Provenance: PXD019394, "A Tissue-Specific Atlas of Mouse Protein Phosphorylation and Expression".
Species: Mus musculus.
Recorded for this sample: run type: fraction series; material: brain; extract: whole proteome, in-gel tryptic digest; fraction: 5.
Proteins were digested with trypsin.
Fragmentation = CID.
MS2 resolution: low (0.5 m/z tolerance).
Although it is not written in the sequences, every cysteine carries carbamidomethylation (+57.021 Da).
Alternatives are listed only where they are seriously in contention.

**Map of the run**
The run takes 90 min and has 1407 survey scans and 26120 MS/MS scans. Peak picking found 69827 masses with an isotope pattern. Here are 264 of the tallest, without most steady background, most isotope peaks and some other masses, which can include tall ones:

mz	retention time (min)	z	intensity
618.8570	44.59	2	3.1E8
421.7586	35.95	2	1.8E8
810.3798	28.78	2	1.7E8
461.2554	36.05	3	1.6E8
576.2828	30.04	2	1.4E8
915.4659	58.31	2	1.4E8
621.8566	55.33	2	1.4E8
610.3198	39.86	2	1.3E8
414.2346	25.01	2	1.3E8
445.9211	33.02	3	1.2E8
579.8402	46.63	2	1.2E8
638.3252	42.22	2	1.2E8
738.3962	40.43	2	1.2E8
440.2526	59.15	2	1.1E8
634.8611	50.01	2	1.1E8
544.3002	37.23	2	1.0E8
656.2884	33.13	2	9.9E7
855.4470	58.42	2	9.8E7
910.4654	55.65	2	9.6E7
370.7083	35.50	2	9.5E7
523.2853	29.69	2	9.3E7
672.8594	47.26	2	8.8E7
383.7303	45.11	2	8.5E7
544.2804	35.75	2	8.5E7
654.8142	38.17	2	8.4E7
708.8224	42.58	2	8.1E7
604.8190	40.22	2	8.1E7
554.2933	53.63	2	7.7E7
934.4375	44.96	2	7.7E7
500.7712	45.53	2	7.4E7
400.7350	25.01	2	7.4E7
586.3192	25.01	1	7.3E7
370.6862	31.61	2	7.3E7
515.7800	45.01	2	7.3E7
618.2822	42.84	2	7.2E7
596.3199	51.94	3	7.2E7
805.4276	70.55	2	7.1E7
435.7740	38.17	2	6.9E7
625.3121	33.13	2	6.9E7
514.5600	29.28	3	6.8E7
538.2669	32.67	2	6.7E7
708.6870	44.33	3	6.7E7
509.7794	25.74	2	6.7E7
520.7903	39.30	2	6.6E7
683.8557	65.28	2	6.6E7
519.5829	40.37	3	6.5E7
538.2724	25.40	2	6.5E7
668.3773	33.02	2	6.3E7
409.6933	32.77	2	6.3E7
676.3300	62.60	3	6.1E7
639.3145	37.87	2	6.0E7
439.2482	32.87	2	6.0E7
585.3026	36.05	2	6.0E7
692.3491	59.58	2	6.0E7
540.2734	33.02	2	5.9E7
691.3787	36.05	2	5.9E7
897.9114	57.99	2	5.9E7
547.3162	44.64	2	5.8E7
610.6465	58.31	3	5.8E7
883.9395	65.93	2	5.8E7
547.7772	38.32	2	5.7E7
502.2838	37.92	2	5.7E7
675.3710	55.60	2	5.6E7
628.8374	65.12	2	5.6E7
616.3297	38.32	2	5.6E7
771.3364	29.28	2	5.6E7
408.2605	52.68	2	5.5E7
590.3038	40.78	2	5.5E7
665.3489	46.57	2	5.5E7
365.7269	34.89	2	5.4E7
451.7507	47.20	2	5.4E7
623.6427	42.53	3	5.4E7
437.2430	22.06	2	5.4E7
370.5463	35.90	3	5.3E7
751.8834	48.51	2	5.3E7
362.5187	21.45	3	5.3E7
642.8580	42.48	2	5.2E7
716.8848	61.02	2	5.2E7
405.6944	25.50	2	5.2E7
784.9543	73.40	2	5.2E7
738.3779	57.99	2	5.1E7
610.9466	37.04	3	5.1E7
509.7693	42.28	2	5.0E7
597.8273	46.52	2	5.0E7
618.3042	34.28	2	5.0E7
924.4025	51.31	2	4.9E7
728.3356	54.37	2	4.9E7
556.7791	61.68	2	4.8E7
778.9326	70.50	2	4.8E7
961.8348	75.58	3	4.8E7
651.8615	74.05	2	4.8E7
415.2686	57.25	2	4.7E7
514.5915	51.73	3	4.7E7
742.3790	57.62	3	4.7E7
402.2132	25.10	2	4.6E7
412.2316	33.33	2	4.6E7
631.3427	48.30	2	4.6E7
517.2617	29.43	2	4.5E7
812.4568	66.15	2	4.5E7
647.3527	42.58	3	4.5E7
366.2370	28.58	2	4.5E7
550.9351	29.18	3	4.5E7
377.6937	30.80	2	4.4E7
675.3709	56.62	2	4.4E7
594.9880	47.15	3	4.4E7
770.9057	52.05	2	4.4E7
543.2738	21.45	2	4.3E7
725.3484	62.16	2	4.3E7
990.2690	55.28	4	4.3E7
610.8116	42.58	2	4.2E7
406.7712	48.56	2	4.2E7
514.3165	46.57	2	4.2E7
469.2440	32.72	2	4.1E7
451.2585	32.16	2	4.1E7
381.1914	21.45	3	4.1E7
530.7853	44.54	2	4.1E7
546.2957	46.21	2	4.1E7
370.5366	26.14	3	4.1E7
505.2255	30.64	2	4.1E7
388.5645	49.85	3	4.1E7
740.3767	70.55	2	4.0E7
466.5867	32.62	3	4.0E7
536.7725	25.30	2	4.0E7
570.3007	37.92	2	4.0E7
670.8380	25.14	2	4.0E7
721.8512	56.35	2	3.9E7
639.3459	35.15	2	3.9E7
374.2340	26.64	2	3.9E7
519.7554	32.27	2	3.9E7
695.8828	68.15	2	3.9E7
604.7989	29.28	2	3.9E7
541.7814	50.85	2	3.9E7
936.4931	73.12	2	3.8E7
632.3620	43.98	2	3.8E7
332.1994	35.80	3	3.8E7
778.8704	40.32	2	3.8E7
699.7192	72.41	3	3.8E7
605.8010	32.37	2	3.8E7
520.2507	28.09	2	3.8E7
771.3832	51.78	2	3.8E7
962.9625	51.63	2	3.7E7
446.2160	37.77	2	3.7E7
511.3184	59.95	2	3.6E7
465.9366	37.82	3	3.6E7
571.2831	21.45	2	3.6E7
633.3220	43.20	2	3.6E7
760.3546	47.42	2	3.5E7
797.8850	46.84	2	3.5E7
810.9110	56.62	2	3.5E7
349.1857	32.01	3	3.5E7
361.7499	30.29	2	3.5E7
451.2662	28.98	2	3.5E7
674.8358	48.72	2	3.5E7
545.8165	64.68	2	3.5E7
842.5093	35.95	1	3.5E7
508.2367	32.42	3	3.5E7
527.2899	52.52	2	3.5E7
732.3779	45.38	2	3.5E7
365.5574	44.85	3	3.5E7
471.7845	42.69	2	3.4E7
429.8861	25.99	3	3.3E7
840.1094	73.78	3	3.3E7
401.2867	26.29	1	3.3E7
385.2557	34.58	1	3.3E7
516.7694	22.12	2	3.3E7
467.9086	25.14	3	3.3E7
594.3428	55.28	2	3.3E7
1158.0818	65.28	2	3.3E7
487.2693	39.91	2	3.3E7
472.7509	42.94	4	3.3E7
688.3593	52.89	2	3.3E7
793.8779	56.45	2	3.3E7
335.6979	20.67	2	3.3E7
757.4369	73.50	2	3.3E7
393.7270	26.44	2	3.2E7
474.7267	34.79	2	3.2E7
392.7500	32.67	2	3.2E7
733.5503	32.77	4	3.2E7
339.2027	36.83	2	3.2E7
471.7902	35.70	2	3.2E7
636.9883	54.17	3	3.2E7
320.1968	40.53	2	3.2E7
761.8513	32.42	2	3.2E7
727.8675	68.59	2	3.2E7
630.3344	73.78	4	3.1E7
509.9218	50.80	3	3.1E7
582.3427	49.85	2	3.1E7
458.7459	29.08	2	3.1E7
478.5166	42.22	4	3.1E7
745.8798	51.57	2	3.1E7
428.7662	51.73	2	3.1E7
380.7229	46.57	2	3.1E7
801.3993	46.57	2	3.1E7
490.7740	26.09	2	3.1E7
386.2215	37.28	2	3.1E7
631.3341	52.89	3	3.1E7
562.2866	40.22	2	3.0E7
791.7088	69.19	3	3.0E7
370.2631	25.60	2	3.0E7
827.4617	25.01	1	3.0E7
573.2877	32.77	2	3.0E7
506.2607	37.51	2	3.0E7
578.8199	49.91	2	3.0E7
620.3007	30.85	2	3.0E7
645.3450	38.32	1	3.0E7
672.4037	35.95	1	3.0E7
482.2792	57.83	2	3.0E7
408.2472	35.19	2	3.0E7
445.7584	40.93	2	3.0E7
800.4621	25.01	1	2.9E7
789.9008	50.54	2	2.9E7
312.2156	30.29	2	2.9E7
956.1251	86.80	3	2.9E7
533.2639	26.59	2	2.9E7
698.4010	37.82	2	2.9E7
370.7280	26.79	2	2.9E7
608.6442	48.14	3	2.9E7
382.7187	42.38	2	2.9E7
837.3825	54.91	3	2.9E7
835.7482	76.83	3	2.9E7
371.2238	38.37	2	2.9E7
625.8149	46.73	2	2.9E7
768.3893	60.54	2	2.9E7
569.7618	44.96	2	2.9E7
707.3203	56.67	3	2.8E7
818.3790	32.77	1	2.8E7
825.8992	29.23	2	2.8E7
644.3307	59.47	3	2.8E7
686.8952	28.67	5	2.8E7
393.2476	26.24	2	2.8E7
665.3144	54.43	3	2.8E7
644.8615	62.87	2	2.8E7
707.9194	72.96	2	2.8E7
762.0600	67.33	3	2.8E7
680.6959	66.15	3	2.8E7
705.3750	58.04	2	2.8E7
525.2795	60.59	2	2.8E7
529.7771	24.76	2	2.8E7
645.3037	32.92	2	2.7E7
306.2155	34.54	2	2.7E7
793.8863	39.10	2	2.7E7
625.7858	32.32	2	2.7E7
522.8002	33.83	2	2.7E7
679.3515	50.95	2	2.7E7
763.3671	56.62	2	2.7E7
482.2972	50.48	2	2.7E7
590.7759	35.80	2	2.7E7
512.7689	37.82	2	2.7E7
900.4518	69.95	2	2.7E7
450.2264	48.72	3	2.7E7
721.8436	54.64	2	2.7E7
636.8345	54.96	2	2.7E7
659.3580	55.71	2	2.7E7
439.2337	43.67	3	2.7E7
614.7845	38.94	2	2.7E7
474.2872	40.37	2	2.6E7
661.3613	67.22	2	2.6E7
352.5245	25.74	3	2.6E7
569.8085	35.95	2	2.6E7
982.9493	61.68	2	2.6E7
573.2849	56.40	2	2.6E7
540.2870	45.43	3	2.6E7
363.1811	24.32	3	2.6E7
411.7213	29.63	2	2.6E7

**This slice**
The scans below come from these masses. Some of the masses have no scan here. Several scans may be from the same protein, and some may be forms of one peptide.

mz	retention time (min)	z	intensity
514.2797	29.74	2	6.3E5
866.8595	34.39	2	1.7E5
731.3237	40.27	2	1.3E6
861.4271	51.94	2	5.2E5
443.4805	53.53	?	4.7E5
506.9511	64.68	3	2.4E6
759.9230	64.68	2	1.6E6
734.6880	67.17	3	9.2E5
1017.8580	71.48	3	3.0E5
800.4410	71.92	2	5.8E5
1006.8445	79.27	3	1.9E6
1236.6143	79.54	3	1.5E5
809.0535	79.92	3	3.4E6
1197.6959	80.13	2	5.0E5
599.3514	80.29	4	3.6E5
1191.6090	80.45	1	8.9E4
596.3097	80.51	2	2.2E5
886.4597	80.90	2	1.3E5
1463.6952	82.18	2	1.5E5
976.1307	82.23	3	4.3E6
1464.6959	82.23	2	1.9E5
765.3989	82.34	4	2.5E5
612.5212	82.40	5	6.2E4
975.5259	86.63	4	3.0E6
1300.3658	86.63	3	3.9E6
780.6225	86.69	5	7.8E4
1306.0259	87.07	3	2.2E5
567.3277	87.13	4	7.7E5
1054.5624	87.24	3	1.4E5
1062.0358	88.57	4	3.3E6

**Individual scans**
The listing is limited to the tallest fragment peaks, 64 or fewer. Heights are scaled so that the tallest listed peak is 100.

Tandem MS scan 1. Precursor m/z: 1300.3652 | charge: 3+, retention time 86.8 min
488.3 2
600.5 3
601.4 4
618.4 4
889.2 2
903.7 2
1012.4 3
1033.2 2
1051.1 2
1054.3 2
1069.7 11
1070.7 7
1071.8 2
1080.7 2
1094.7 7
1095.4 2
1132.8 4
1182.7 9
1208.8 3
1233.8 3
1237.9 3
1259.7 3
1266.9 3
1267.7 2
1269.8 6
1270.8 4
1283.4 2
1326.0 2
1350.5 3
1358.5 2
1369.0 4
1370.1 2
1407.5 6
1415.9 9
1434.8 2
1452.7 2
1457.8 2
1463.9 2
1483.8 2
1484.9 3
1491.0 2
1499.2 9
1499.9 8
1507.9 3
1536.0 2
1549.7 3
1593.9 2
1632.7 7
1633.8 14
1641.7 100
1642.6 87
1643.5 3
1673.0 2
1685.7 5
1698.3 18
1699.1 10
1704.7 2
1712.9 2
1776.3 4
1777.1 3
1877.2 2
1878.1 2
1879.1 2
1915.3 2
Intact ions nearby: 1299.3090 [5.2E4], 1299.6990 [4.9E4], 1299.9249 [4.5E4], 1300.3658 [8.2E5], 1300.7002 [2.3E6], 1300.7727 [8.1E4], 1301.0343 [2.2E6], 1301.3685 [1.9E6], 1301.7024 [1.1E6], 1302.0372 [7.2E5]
Putative peptide: NSFGVIPSTPLAIHTPLMPNQSIDVSLPLNTLGPVMK
Reliability: probable, 90%
From: AP-2 complex subunit beta (Ap2b1, Q9DBG3)
Peaks accounted for:
ion	m/z
b6-NH3	601.4
b6	618.4
b9	903.7
y10	1069.7
y10 iso1	1070.7
y31+++	1094.7
y11	1182.7
b23++	1208.8
y12	1269.8
y12 iso1	1270.8
b27++	1415.9
b14	1434.8
y14	1483.8
y28++	1499.2
a15	1507.9
y31++	1641.7
y32++	1698.3

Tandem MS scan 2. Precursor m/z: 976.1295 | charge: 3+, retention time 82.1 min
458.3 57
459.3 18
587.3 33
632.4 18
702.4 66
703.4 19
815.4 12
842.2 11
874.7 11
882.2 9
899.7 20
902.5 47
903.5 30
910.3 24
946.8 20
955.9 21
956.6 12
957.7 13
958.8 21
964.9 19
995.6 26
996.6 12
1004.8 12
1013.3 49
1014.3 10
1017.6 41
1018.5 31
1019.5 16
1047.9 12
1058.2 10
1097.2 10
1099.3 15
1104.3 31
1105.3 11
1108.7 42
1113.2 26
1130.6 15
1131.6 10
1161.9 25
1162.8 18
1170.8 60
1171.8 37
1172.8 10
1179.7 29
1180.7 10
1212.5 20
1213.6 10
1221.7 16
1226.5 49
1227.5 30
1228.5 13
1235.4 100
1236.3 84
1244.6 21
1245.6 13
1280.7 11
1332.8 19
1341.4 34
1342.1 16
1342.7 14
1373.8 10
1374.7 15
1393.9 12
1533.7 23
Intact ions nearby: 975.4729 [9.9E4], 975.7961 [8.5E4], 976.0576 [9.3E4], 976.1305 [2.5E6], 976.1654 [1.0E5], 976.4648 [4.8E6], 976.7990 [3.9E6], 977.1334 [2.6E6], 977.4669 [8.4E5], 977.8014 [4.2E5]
Putative peptide: YPNKYESIIATLCENLDSLDEPDAR
Reliability: confident, 99%
From: AP-2 complex subunit beta (Ap2b1, Q9DBG3)
Peaks accounted for:
ion	m/z
y4	458.3
y4 iso1	459.3
y5	587.3
y6	702.4
y6 iso1	703.4
y7	815.4
b14++	842.2
y15++	874.7
y8	902.5
y8 iso1	903.5
y16++	910.3
b16-H2O++	946.8
b16++	955.9
b8	995.6
b8 iso1	996.6
b17++	1013.3
y9	1017.6
y9 iso1	1018.5
b19-H2O++	1104.3
b9	1108.7
b19++	1113.2
y10	1130.6
y10 iso1	1131.6
b20++	1170.8
b10	1179.7
b10 iso1	1180.7
b21++	1235.4
y11	1244.6
y11 iso1	1245.6
b11	1280.7
b23++	1341.4
b12	1393.9
y13	1533.7

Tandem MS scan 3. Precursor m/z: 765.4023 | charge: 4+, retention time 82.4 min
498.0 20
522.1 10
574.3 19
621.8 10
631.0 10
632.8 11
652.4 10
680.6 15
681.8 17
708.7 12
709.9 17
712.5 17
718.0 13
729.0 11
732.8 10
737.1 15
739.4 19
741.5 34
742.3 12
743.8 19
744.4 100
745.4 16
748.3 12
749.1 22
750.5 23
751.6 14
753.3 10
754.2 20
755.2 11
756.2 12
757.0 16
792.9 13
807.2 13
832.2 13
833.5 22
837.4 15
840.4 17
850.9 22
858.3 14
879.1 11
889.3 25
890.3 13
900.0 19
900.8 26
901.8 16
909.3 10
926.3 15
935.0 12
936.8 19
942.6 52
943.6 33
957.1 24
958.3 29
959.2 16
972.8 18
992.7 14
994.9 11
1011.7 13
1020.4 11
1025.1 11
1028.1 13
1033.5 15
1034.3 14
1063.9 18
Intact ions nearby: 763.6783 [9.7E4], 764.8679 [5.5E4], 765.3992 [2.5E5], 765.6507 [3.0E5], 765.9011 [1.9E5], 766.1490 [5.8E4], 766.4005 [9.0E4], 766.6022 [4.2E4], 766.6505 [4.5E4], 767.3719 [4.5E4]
Putative peptide: PHCGEAGSITHLVSAFLTADNISHGLLLK
Reliability: probable, 90%
From: AMP deaminase 3 (Ampd3, O08739)
Peaks accounted for:
ion	m/z
b12++	631.0
y6 or b13++	680.6
y15++	807.2
y17++	900.0
b9	909.3
y27+++	942.6
y19++	1025.1

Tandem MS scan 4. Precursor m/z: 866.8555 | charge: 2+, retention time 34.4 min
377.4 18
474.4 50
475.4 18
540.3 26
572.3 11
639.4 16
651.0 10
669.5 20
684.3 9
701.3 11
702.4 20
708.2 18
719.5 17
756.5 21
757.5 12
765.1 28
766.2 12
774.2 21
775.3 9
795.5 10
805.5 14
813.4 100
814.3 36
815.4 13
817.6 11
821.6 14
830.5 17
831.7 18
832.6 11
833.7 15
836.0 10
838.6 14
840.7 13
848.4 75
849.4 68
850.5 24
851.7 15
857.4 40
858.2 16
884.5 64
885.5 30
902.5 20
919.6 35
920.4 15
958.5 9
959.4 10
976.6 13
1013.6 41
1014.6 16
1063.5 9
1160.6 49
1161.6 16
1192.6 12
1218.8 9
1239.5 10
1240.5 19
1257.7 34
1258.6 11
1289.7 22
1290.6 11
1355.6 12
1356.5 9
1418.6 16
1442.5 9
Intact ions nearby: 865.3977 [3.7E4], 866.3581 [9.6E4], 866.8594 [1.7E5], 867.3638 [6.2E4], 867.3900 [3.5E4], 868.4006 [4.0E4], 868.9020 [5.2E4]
Putative peptide: ANQEEFEAGSEYSDR via the M+1 peak
Reliability: confident, 99%
From: Immunoglobulin superfamily containing leucine-rich repeat protein 2 (Islr2, Q5RKR3)
Peaks accounted for:
ion	m/z
y3	377.4
y4	540.3
b5	572.3
y5	669.5
b6-NH3	702.4
b6	719.5
y6	756.5
y6 iso1	757.5
y13++	774.2
y7-H2O	795.5
y7	813.4
y7 iso1	814.3
b7-H2O	830.5
b7	848.4
p-H2O++	857.4
y8	884.5
y8 iso1	885.5
b8-NH3	902.5
b8	919.6
b8 iso1	920.4
b9-H2O	958.5
b9	976.6
y9	1013.6
y9 iso1	1014.6
b10	1063.5
y10	1160.6
y10 iso1	1161.6
b11	1192.6
y11	1289.7
y11 iso1	1290.6
b12	1355.6
b12 iso1	1356.5
y12	1418.6

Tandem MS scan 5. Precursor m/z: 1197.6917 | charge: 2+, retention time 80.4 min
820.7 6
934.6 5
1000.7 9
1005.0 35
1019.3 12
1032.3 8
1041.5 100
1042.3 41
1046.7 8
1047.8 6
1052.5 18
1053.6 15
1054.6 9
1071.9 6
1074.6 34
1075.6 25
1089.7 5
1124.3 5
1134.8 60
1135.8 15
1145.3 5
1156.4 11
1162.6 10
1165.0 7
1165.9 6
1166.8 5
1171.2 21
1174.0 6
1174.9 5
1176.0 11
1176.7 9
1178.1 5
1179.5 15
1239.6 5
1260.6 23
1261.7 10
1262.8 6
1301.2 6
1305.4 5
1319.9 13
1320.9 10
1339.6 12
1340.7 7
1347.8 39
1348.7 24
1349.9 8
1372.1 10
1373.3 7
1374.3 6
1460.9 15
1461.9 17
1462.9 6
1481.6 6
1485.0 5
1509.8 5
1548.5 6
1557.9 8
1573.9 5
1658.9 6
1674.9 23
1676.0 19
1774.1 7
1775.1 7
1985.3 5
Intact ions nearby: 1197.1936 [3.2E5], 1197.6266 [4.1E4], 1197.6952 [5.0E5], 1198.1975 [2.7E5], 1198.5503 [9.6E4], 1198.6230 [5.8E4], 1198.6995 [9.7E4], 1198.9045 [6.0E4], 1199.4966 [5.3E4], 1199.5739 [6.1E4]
Putative peptide: KLAPPLVTLLSGEPEVQYVALR via the M+1 peak
Reliability: possible, 60%
Other possibilities: KLAPPLVTLLSGEPEVQ[Deamidated]YVALR (unlikely, 5%)
From: AP-2 complex subunit beta (Ap2b1, Q9DBG3), if the peptide is right
Peaks accounted for, assuming the first:
ion	m/z
b8	820.7
y19++	1041.5
b10	1046.7
b10 iso1	1047.8
y9	1074.6
y9 iso1	1075.6
y11	1260.6
y11 iso1	1261.7
b13	1319.9
b13 iso1	1320.9
y12	1347.8
y12 iso1	1348.7
y13	1460.9
y13 iso1	1461.9
y14	1573.9
y15	1674.9
y15 iso1	1676.0
y16	1774.1
y16 iso1	1775.1

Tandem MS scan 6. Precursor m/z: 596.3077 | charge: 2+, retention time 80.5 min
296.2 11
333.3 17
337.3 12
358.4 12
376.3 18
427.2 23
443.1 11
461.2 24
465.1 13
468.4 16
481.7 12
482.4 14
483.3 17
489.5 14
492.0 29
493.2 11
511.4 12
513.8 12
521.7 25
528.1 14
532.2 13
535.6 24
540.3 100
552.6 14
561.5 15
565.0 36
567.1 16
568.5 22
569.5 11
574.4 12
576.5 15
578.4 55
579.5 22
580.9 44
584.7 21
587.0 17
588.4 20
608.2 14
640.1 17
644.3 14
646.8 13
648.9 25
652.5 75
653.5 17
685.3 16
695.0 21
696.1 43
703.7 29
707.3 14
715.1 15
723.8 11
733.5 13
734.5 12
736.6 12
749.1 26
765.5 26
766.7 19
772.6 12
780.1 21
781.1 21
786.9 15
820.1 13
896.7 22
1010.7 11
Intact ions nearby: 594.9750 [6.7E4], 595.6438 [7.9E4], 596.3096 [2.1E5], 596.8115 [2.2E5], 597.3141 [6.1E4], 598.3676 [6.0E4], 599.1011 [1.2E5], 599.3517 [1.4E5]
Putative peptide: LVYLYLMNY
Reliability: confident, 99%
From: AP-2 complex subunit beta (Ap2b1, Q9DBG3) (or a close relative)
Peaks accounted for:
ion	m/z
y2	296.2
b3-H2O	358.4
b3	376.3
y3	427.2
b4	489.5
y4	540.3
b5	652.5
b5 iso1	653.5
b6	765.5

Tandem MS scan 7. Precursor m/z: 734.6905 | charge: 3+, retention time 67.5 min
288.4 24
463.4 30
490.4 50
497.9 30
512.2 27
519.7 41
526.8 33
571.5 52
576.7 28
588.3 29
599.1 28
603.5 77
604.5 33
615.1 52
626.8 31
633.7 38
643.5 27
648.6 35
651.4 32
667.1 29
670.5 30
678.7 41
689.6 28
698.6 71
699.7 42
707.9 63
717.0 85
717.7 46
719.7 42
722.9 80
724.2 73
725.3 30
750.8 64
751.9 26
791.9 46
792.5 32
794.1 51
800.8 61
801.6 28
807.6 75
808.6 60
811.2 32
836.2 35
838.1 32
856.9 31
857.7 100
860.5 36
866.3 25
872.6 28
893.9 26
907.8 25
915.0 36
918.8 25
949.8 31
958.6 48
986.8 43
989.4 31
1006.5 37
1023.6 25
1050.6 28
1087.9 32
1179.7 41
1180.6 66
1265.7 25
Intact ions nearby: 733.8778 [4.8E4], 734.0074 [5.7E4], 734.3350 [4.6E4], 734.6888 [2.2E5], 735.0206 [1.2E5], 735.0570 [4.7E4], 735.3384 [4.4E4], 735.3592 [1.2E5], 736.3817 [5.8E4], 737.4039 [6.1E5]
Putative peptide: LHDIN[Deamidated]AQMVEDQGFLDSLR
Reliability: possible, 55%
Other possibilities: LHDINAQ[Deamidated]MVEDQGFLDSLR (unlikely, 20%)
From: AP-2 complex subunit beta (Ap2b1, Q9DBG3), if the peptide is right
Peaks accounted for, assuming the first:
ion	m/z
y2	288.4
y4	490.4
b9++	512.2
y5	603.5
y5 iso1	604.5
b12-H2O++	689.6
b12++	698.6
b14++	800.8
y7	807.6
b15++	856.9
b9	1023.6
y9	1050.6
y10	1179.7

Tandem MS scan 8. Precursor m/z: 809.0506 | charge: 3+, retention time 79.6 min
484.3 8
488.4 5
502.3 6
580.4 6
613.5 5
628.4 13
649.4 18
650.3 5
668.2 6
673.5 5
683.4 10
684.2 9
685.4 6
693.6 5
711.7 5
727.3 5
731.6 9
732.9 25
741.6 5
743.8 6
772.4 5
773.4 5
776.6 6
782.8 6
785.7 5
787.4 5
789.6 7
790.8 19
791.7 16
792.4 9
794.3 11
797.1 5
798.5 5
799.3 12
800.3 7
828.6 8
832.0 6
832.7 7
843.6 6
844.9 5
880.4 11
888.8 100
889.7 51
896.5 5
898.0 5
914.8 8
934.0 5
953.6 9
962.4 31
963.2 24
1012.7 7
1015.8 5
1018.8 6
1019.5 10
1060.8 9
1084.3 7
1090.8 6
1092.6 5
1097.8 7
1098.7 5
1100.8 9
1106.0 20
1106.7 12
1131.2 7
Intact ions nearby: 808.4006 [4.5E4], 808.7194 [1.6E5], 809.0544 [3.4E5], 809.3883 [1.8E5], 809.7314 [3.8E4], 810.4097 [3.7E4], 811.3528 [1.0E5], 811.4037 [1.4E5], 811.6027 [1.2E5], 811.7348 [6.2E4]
Putative peptide: DVSSLFPDVVNCMQ[Deamidated]TDNLELK
Reliability: unlikely, 35%
Other possibilities: DVSSLFPDVVN[Deamidated]CMQTDNLELK (unlikely, 20%); DVSSLFPDVVNCMQTDN[Deamidated]LELK (unlikely, 5%)
From: AP-2 complex subunit beta (Ap2b1, Q9DBG3), if the peptide is right
Peaks accounted for, assuming the first:
ion	m/z
y4-H2O or b5-H2O	484.3
b6	649.4
b6 iso1	650.3
y6	731.6
b13++	732.9
y13++	782.8
y15++	888.8
b17-H2O++ or y16-H2O++	953.6
b17++ or y16++	962.4
y9	1092.6
y19++	1106.0

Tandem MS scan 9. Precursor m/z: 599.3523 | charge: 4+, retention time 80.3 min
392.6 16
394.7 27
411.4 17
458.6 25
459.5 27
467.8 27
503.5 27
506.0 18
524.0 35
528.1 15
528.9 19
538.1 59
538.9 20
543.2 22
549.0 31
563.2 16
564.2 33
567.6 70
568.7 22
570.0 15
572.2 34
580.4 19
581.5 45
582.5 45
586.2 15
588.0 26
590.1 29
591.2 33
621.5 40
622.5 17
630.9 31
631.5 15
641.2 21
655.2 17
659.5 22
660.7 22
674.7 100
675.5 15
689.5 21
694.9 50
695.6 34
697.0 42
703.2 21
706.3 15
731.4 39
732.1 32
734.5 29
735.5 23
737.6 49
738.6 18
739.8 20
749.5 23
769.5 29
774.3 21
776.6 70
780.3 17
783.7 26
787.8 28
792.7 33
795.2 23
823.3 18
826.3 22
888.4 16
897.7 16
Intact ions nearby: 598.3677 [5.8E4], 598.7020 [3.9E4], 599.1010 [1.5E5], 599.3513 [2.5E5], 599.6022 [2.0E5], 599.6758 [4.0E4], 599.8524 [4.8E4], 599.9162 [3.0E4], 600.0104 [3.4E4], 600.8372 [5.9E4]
Putative peptide: KLAPPLVTLLSGEPEVQYVALR via the M+1 peak
Reliability: possible, 50%
From: AP-2 complex subunit beta (Ap2b1, Q9DBG3), if the peptide is right
Peaks accounted for:
ion	m/z
b10++	524.0
b11++	567.6
y5	621.5
y5 iso1	622.5
y11++	630.9
b13++	660.7
y12++	674.7
y6	749.5

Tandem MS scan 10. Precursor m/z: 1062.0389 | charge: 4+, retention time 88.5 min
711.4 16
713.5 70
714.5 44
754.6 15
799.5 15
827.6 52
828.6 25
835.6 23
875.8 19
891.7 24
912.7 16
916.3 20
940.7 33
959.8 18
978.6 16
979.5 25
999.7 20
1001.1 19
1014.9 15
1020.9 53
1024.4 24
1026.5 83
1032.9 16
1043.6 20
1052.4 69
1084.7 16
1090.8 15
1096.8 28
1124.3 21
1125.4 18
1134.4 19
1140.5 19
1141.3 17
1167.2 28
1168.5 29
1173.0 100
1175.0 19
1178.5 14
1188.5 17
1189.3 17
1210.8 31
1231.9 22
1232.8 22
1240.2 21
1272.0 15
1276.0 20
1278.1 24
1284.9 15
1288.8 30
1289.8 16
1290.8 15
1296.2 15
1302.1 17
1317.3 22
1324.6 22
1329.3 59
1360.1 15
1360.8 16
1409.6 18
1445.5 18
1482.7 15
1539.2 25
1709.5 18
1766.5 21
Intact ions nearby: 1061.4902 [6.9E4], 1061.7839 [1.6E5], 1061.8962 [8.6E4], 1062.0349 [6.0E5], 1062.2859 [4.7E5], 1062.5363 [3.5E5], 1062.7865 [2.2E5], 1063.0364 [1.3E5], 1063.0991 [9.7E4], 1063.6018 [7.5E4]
Putative peptide: DLIADSNPM[Oxidation]VVANAVAALSEISESHPNSN[Deamidated]LLDLNPQNINK
Reliability: unlikely, 30%
Other possibilities: DLIADSNPM[Oxidation]VVANAVAALSEISESHPNSNLLDLNPQNINK via the M+1 peak (unlikely, 25%); DLIADSNPM[Oxidation]VVANAVAALSEISESHPN[Deamidated]SNLLDLNPQNINK (unlikely, 25%)
From: AP-2 complex subunit beta (Ap2b1, Q9DBG3)
Peaks accounted for, assuming the first:
ion	m/z
b7-H2O	711.4
y6	713.5
y14++ or b16++	799.5
y7	827.6
y7 iso1	828.6
y8	940.7
b20++	999.7
b22-H2O++	1090.8
y33+++	1173.0
y21++	1189.3
y35+++	1240.2
y27++	1445.5
b29++	1482.7
b30++	1539.2

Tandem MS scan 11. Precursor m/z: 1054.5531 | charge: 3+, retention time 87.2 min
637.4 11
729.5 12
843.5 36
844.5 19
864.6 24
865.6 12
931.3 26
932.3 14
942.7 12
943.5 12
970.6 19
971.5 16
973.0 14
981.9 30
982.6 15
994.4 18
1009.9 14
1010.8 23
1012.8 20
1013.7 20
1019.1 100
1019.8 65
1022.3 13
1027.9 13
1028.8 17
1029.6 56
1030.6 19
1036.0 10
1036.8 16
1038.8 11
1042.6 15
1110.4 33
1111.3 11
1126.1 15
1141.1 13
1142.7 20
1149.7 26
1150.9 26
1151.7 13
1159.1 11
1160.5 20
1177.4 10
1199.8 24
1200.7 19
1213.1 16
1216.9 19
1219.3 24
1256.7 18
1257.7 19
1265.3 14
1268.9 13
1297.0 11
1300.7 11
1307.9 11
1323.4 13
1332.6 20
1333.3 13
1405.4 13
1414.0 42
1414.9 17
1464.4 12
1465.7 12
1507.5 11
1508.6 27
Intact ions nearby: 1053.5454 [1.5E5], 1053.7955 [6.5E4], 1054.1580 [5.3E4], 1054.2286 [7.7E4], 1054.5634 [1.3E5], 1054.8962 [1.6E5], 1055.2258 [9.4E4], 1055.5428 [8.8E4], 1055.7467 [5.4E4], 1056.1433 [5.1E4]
Putative peptide: KVPEPEAIPPN[Deamidated]ILSYLVTGISVNCAYTSK
Reliability: likely, 70%
From: Plasma membrane calcium-transporting ATPase 1 (Atp2b1, G5E829), if the peptide is right
Peaks accounted for:
ion	m/z
y6	729.5
y7	843.5
y7 iso1	844.5
b8	864.6
b8 iso1	865.6
y8	942.7
b19++	1010.8
y9	1029.6
y9 iso1	1030.6
y10	1142.7
y21++	1149.7
b22++	1160.5
y11	1199.8
y11 iso1	1200.7
y12	1300.7
b26++	1414.0
b28++ or y28-H2O++	1508.6

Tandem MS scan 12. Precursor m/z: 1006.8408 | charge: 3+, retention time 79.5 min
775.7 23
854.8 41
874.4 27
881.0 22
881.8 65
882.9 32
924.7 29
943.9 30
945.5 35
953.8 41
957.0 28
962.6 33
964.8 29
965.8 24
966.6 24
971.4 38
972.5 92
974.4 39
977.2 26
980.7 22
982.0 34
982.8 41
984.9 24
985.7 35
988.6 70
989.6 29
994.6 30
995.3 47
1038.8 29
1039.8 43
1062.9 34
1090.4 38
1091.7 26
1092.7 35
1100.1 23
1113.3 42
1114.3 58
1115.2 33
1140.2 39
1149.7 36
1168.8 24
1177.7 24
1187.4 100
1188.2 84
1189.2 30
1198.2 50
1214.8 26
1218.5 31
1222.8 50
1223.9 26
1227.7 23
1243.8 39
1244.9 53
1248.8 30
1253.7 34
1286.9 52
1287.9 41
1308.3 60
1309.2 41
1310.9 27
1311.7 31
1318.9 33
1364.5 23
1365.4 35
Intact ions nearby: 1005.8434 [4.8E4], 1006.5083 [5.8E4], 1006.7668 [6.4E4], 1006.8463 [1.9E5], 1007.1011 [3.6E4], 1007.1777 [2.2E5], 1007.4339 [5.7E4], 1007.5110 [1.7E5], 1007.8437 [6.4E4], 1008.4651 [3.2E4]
Putative peptide: EFAN[Deamidated]IHPFVPLDQAQGYQQLFQGLEK
Reliability: unlikely, 30%
Other possibilities: EFANIHPFVPLDQAQGYQQLFQGLEK via the M+1 peak (unlikely, 25%); EFANIHPFVPLDQ[Deamidated]AQGYQQLFQGLEK (unlikely, 10%); EFANIHPFVPLDQAQ[Deamidated]GYQQLFQGLEK (unlikely, 10%)
From: Glycine dehydrogenase (decarboxylating), mitochondrial (Gldc, Q91W43), if the peptide is right
Peaks accounted for, assuming the first:
ion	m/z
b15++	854.8
b16-H2O++	874.4
y16-H2O++	924.7
y8	962.6
y17++	982.0
y9	1090.4
b20++	1149.7
y10	1253.7

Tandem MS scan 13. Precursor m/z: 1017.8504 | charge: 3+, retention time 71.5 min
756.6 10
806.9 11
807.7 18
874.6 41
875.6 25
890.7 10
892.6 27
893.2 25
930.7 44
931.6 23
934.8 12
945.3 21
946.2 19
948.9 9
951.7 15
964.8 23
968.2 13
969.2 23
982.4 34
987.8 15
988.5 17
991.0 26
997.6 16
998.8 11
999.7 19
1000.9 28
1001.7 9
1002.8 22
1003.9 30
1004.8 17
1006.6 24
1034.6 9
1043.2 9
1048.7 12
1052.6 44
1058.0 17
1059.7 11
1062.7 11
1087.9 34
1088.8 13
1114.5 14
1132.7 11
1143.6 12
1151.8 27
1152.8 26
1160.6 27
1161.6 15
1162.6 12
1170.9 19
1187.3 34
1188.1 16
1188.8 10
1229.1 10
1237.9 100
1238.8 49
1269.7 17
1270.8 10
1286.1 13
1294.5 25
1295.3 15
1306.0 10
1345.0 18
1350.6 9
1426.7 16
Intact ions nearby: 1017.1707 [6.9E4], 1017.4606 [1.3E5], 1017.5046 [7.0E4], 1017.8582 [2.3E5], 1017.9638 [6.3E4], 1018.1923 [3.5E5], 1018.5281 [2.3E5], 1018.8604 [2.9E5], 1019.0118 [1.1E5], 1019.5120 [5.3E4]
Putative peptide: AEYTLTAQAVDFETNKPLEPPSEFIIK
Reliability: probable, 90%
From: Cadherin-8 (Cdh8, P97291)
Peaks accounted for:
ion	m/z
y13++	756.6
y14++	806.9
y8	930.7
y8 iso1	931.6
y16++ or y25-H2O+++	945.3
y17++	1002.8
b10	1048.7
y9	1059.7
y19++	1087.9
y20++	1151.8
y21++	1187.3
y22++	1237.9
y11	1269.7
y11 iso1	1270.8
y23++	1294.5
y24++	1345.0

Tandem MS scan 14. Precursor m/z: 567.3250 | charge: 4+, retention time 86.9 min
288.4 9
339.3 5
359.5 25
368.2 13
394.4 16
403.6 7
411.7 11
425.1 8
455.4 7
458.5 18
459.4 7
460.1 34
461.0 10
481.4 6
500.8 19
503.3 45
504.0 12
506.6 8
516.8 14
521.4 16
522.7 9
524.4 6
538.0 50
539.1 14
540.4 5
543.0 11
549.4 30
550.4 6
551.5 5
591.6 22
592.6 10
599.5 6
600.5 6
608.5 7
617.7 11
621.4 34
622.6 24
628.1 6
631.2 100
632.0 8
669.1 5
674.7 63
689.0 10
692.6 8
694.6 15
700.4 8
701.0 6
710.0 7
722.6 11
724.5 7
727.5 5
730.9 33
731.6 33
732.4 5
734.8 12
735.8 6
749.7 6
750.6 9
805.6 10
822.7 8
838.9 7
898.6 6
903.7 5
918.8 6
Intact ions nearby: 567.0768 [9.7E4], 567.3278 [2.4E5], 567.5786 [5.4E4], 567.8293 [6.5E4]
Putative peptide: LAPPLVTLLSGEPEVQYVALR via the M+1 peak
Reliability: likely, 80%
Other possibilities: LAPPLVTLLSGEPEVQ[Deamidated]YVALR (unlikely, 5%)
From: AP-2 complex subunit beta (Ap2b1, Q9DBG3)
Peaks accounted for, assuming the first:
ion	m/z
y2	288.4
y3	359.5
y7++	425.1
y4	458.5
y4 iso1	459.4
b9++	460.1
b10++	503.3
y9++	538.0
b6	591.6
b6 iso1	592.6
y5	621.4
y11++	631.2
y12++	674.7
b7	692.6
y13++	730.9
y6	749.7
b8	805.6
b9	918.8

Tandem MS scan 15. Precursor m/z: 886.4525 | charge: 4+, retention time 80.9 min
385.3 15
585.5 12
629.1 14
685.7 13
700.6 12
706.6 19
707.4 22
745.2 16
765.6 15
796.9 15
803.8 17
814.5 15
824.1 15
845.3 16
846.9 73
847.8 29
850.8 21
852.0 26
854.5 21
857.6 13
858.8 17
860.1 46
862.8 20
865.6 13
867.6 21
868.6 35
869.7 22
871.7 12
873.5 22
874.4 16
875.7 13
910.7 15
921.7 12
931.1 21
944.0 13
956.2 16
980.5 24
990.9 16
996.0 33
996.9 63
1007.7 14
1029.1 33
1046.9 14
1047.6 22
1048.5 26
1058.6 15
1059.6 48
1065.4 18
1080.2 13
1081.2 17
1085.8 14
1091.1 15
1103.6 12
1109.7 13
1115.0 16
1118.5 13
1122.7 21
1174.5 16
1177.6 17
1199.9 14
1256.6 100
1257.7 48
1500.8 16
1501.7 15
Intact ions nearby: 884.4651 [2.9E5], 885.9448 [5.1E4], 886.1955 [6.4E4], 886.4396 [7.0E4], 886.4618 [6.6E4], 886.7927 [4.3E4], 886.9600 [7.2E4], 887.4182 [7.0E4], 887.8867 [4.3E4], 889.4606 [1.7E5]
Putative peptide: not identified

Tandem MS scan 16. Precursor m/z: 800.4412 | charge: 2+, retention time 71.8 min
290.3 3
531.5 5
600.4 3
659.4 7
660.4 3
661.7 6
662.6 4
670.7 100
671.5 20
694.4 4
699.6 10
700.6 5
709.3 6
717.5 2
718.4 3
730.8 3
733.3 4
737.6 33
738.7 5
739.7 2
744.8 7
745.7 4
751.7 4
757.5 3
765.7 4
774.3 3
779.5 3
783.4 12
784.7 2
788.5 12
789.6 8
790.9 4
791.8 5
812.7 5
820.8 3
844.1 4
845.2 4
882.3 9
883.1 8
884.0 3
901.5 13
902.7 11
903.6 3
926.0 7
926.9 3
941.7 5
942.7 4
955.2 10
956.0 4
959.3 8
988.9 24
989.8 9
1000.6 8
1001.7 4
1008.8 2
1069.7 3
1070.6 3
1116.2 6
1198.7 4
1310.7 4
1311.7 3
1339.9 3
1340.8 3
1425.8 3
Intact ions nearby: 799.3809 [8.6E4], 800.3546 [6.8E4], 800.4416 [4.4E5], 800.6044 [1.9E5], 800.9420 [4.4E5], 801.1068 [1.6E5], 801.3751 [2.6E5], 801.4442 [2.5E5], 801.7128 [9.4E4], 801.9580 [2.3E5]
Putative peptide: LFPELVLEQQLDR
Reliability: confident, 99%
From: Protocadherin gamma-C5 (Pcdhgc5, Q91XW9)
Peaks accounted for:
ion	m/z
y2	290.3
y4	531.5
b5	600.4
y5	659.4
y5 iso1	660.4
y11++	670.7
b6	699.6
b6 iso1	700.6
a7	784.7
y6	788.5
y6 iso1	789.6
b7	812.7
y7	901.5
b8	941.7
y8	1000.6
y8 iso1	1001.7
b9	1069.7
b11	1310.7
b11 iso1	1311.7
y11	1339.9
y11 iso1	1340.8
b12	1425.8

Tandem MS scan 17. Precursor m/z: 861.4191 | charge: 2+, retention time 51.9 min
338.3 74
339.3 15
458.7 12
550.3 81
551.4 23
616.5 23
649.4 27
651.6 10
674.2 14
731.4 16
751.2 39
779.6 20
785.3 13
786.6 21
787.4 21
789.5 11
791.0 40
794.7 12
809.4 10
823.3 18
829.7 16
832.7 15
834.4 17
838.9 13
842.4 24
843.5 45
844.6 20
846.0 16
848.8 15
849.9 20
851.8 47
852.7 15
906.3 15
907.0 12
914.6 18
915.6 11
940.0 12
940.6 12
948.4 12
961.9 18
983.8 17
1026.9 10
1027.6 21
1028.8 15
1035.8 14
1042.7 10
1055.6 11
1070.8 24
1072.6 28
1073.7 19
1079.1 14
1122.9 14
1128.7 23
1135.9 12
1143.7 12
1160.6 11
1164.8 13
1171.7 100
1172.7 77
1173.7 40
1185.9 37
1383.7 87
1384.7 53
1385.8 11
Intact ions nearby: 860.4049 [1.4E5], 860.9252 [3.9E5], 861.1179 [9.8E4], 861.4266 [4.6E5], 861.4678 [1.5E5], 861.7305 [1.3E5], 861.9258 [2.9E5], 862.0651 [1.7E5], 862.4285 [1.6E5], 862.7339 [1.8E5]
Putative peptide: YGPQ[Deamidated]FTLQHVPDYR
Reliability: likely, 70%
Other possibilities: YGPQFTLQHVPDYR via the M+1 peak (unlikely, 10%); YGPQFTLQ[Deamidated]HVPDYR (unlikely, 5%)
From: Protocadherin gamma-C5 (Pcdhgc5, Q91XW9)
Peaks accounted for, assuming the first:
ion	m/z
y2	338.3
y4	550.3
y4 iso1	551.4
y5	649.4
y6	786.6
y7	914.6
y7 iso1	915.6
y8	1027.6
y8 iso1	1028.8
b9-H2O	1055.6
y9	1128.7

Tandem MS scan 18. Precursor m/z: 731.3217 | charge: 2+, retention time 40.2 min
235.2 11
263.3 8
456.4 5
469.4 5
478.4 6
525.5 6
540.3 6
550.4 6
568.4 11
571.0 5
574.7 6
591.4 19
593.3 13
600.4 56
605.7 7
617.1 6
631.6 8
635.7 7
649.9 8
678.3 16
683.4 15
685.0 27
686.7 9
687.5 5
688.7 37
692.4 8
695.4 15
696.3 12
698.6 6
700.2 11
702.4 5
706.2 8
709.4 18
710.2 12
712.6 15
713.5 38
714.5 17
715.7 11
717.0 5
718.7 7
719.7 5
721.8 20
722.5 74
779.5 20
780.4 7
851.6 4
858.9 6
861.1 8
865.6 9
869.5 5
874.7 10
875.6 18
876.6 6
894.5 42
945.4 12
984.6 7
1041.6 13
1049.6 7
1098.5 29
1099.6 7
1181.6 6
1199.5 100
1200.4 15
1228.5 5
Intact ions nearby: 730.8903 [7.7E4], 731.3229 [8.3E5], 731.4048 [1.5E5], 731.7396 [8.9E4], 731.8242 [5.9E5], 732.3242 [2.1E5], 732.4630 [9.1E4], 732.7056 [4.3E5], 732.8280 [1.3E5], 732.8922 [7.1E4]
Putative peptide: YVTGFDSVDDESK
Reliability: confident, 99%
From: AMP deaminase 3 (Ampd3, O08739)
Peaks accounted for:
ion	m/z
a2	235.2
b2	263.3
y4	478.4
a5	540.3
b5-H2O	550.4
b5	568.4
y11-H2O++	591.4
y5	593.3
y11++	600.4
y12++	649.9
b6	683.4
y6	692.4
p-H2O++	722.5
y7	779.5
y7 iso1	780.4
b8-H2O	851.6
b8	869.5
y8	894.5
b9	984.6
y9	1041.6
y10	1098.5
y11-H2O	1181.6
y11	1199.5
y11 iso1	1200.4
b11	1228.5

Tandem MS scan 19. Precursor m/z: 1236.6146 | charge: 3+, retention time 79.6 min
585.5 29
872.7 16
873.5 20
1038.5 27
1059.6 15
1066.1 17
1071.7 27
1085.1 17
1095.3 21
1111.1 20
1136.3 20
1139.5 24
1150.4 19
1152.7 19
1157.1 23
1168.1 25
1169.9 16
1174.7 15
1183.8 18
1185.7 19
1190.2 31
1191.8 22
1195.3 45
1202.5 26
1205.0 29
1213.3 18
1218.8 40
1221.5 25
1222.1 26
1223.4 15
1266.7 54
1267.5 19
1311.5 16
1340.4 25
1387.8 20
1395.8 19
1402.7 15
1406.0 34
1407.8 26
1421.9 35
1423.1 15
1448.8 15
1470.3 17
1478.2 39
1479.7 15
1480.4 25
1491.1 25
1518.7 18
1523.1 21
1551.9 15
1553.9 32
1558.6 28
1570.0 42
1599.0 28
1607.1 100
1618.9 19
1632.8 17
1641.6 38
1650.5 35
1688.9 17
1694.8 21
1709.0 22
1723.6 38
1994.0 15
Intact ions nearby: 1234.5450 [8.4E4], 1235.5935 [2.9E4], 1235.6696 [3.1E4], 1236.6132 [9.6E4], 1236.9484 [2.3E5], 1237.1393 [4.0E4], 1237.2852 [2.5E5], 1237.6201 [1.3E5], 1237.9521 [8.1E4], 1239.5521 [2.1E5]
Putative peptide: TCFSPASDGSDFTFLRPLSVQQPSALALEPEALR
Reliability: probable, 90%
From: Protocadherin gamma-C5 (Pcdhgc5, Q91XW9)
Peaks accounted for:
ion	m/z
y5 or y11++	585.5
y19++	1038.5
y30+++	1071.7
y21++	1168.1
y22++	1218.8
b22++	1221.5
y12	1266.7
y12 iso1	1267.5
b26++	1406.0
y26++	1421.9
y27-H2O++	1470.3
y27++	1479.7
y28++	1523.1
y29++	1558.6
y30++	1607.1
y31++	1650.5
y16	1709.0
y32++	1723.6

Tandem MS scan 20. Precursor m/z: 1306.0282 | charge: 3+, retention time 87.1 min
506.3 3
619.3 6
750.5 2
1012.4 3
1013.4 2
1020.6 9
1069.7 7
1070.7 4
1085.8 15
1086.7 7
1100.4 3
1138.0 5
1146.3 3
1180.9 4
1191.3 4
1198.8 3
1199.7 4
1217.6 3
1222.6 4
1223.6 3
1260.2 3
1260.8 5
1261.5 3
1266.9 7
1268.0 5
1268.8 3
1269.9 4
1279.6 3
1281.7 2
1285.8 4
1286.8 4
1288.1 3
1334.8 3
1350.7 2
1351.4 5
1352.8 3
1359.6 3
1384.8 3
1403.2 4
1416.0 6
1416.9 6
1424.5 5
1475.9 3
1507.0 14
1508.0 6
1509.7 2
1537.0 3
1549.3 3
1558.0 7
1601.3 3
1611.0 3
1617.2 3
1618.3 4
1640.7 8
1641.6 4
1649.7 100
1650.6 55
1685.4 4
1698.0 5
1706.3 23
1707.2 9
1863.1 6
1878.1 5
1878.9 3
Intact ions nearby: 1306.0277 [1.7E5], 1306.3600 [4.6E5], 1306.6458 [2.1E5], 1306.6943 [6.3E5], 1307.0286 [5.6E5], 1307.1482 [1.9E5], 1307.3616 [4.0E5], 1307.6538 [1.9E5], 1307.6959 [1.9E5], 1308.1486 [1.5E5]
Putative peptide: NSFGVIPSTPLAIHTPLMPN[Deamidated]QSIDVSLPLNTLGPVM[Oxidation]K
Reliability: unlikely, 35%
Other possibilities: N[Deamidated]SFGVIPSTPLAIHTPLMPNQSIDVSLPLNTLGPVM[Oxidation]K (unlikely, 25%); NSFGVIPSTPLAIHTPLMPNQ[Deamidated]SIDVSLPLNTLGPVM[Oxidation]K (unlikely, 20%)
From: AP-2 complex subunit beta (Ap2b1, Q9DBG3), if the peptide is right
Peaks accounted for, assuming the first:
ion	m/z
y14++	750.5
y19++	1020.6
y10	1085.8
y10 iso1	1086.7
y22++	1191.3
y11	1198.8
b24++	1266.9
b13-H2O	1279.6
y12	1285.8
b26++	1359.6
y13	1384.8
y28++	1507.0
y29++	1558.0
y30++	1601.3
y31++	1649.7
b32++	1685.4
y32++	1706.3

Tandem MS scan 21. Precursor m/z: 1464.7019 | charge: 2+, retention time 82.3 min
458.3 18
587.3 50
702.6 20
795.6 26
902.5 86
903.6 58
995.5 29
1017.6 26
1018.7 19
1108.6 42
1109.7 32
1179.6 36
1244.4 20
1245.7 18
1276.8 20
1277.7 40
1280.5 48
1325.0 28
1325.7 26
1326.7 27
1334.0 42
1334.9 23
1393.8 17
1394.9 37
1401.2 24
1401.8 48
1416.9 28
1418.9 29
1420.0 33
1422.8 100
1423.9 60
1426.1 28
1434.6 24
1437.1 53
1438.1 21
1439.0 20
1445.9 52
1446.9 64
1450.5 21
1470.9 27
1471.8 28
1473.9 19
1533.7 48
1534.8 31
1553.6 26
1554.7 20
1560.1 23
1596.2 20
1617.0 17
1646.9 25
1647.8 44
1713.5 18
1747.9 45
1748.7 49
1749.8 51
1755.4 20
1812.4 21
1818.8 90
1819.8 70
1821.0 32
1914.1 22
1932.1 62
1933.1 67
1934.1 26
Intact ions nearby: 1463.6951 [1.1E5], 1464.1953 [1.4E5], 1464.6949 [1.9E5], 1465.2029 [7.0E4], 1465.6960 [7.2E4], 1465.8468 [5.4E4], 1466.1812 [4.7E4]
Putative peptide: YPNKYESIIATLCENLDSLDEPDAR via the M+2 peak
Reliability: confident, 98%
From: AP-2 complex subunit beta (Ap2b1, Q9DBG3)
Peaks accounted for:
ion	m/z
y4	458.3
y5	587.3
y8	902.5
y8 iso1	903.6
b8	995.5
y9	1017.6
y9 iso1	1018.7
b9	1108.6
b9 iso1	1109.7
b10	1179.6
y22++	1276.8
y23++	1334.0
b12	1393.8
y13	1533.7
y13 iso1	1534.8
y14	1646.9
y15	1747.9
y15 iso1	1748.7
y16	1818.8
y16 iso1	1819.8
y17	1932.1
y17 iso1	1933.1

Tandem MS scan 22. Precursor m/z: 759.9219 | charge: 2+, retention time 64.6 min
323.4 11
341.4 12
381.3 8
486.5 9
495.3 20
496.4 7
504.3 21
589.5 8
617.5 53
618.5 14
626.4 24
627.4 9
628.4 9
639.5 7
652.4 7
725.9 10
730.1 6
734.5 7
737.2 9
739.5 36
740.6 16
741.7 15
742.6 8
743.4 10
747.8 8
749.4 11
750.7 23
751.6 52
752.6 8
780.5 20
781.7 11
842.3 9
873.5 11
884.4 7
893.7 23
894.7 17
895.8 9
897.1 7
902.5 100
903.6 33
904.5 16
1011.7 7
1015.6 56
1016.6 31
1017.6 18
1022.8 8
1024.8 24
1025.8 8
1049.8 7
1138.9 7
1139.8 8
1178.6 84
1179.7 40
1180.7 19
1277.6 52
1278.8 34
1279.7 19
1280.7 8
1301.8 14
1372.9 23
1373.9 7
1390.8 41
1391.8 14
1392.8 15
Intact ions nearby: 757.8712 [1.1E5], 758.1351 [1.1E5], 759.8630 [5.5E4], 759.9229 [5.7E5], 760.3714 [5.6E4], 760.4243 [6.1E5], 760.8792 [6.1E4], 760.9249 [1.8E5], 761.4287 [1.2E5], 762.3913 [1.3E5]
Putative peptide: KLVYLYLMNYAK
Reliability: confident, 99%
From: AP-2 complex subunit beta (Ap2b1, Q9DBG3) (or a close relative)
Peaks accounted for:
ion	m/z
b3-H2O	323.4
b3	341.4
y3	381.3
b4-H2O	486.5
y4	495.3
y4 iso1	496.4
b4	504.3
a5	589.5
b5	617.5
b5 iso1	618.5
y5	626.4
y5 iso1	627.4
y10++	639.5
y6	739.5
y6 iso1	740.6
b6	780.5
b6 iso1	781.7
y7-H2O	884.4
b7	893.7
b7 iso1	894.7
y7	902.5
y7 iso1	903.6
y8	1015.6
y8 iso1	1016.6
b8	1024.8
b8 iso1	1025.8
b9	1138.9
y9	1178.6
y9 iso1	1179.7
y10	1277.6
y10 iso1	1278.8
b10	1301.8
b11	1372.9
y11	1390.8
y11 iso1	1391.8

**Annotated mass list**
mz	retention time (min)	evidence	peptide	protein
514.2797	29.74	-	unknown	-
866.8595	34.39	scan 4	ANQEEFEAGSEYSDR via the M+1 peak	Islr2
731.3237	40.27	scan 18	YVTGFDSVDDESK	Ampd3
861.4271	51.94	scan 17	YGPQ[Deamidated]FTLQHVPDYR (modification uncertain)	Pcdhgc5
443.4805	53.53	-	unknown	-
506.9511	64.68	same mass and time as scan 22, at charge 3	KLVYLYLMNYAK	Ap2b1 (or a close relative)
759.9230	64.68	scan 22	KLVYLYLMNYAK	Ap2b1 (or a close relative)
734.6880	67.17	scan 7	LHDIN[Deamidated]AQMVEDQGFLDSLR (uncertain)	Ap2b1, if the peptide is right
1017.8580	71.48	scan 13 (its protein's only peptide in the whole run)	AEYTLTAQAVDFETNKPLEPPSEFIIK	Cdh8 (rests on one peptide)
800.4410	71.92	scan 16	LFPELVLEQQLDR	Pcdhgc5
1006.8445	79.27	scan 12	EFAN[Deamidated]IHPFVPLDQAQGYQQLFQGLEK (only a guess)	Gldc, if the peptide is right
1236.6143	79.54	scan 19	TCFSPASDGSDFTFLRPLSVQQPSALALEPEALR	Pcdhgc5
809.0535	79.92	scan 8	DVSSLFPDVVNCMQ[Deamidated]TDNLELK (only a guess)	Ap2b1, if the peptide is right
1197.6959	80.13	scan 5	KLAPPLVTLLSGEPEVQYVALR via the M+1 peak (uncertain)	Ap2b1, if the peptide is right
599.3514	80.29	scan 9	KLAPPLVTLLSGEPEVQYVALR via the M+1 peak (uncertain)	Ap2b1, if the peptide is right
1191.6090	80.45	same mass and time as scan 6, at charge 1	LVYLYLMNY	Ap2b1 (or a close relative)
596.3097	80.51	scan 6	LVYLYLMNY	Ap2b1 (or a close relative)
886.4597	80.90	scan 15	unknown	-
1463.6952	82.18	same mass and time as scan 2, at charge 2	YPNKYESIIATLCENLDSLDEPDAR	Ap2b1
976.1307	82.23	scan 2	YPNKYESIIATLCENLDSLDEPDAR	Ap2b1
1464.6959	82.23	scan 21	YPNKYESIIATLCENLDSLDEPDAR via the M+2 peak	Ap2b1
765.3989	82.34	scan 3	PHCGEAGSITHLVSAFLTADNISHGLLLK	Ampd3
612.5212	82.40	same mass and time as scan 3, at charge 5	PHCGEAGSITHLVSAFLTADNISHGLLLK	Ampd3
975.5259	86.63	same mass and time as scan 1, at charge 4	NSFGVIPSTPLAIHTPLMPNQSIDVSLPLNTLGPVMK	Ap2b1
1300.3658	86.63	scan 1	NSFGVIPSTPLAIHTPLMPNQSIDVSLPLNTLGPVMK	Ap2b1
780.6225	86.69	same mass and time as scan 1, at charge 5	NSFGVIPSTPLAIHTPLMPNQSIDVSLPLNTLGPVMK	Ap2b1
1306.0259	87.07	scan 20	NSFGVIPSTPLAIHTPLMPN[Deamidated]QSIDVSLPLNTLGPVM[Oxidation]K (only a guess)	Ap2b1, if the peptide is right
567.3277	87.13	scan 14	LAPPLVTLLSGEPEVQYVALR via the M+1 peak (uncertain)	Ap2b1
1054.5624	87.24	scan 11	KVPEPEAIPPN[Deamidated]ILSYLVTGISVNCAYTSK (uncertain)	Atp2b1, if the peptide is right
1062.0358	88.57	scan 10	DLIADSNPM[Oxidation]VVANAVAALSEISESHPNSN[Deamidated]LLDLNPQNINK (modification uncertain)	Ap2b1

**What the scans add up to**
- Scans 1, 2, 6, 10, 14, 21 and 22: 6 peptides of AP-2 complex subunit beta (Ap2b1, Q9DBG3). These scans cover residues 67-78, 167-206, 284-304, 421-445 and 760-796 of its 937 residues. 2 of the peptides could also come from a close relative. Scans 5, 7, 8, 9 and 20 may belong here too.
- Scans 3 and 18: 2 peptides of AMP deaminase 3 (Ampd3, O08739). These scans cover residues 518-530 and 584-612 of its 766 residues.
- Scans 16, 17 and 19: 3 peptides of Protocadherin gamma-C5 (Pcdhgc5, Q91XW9). These scans cover residues 190-202, 776-809 and 891-904 of its 944 residues.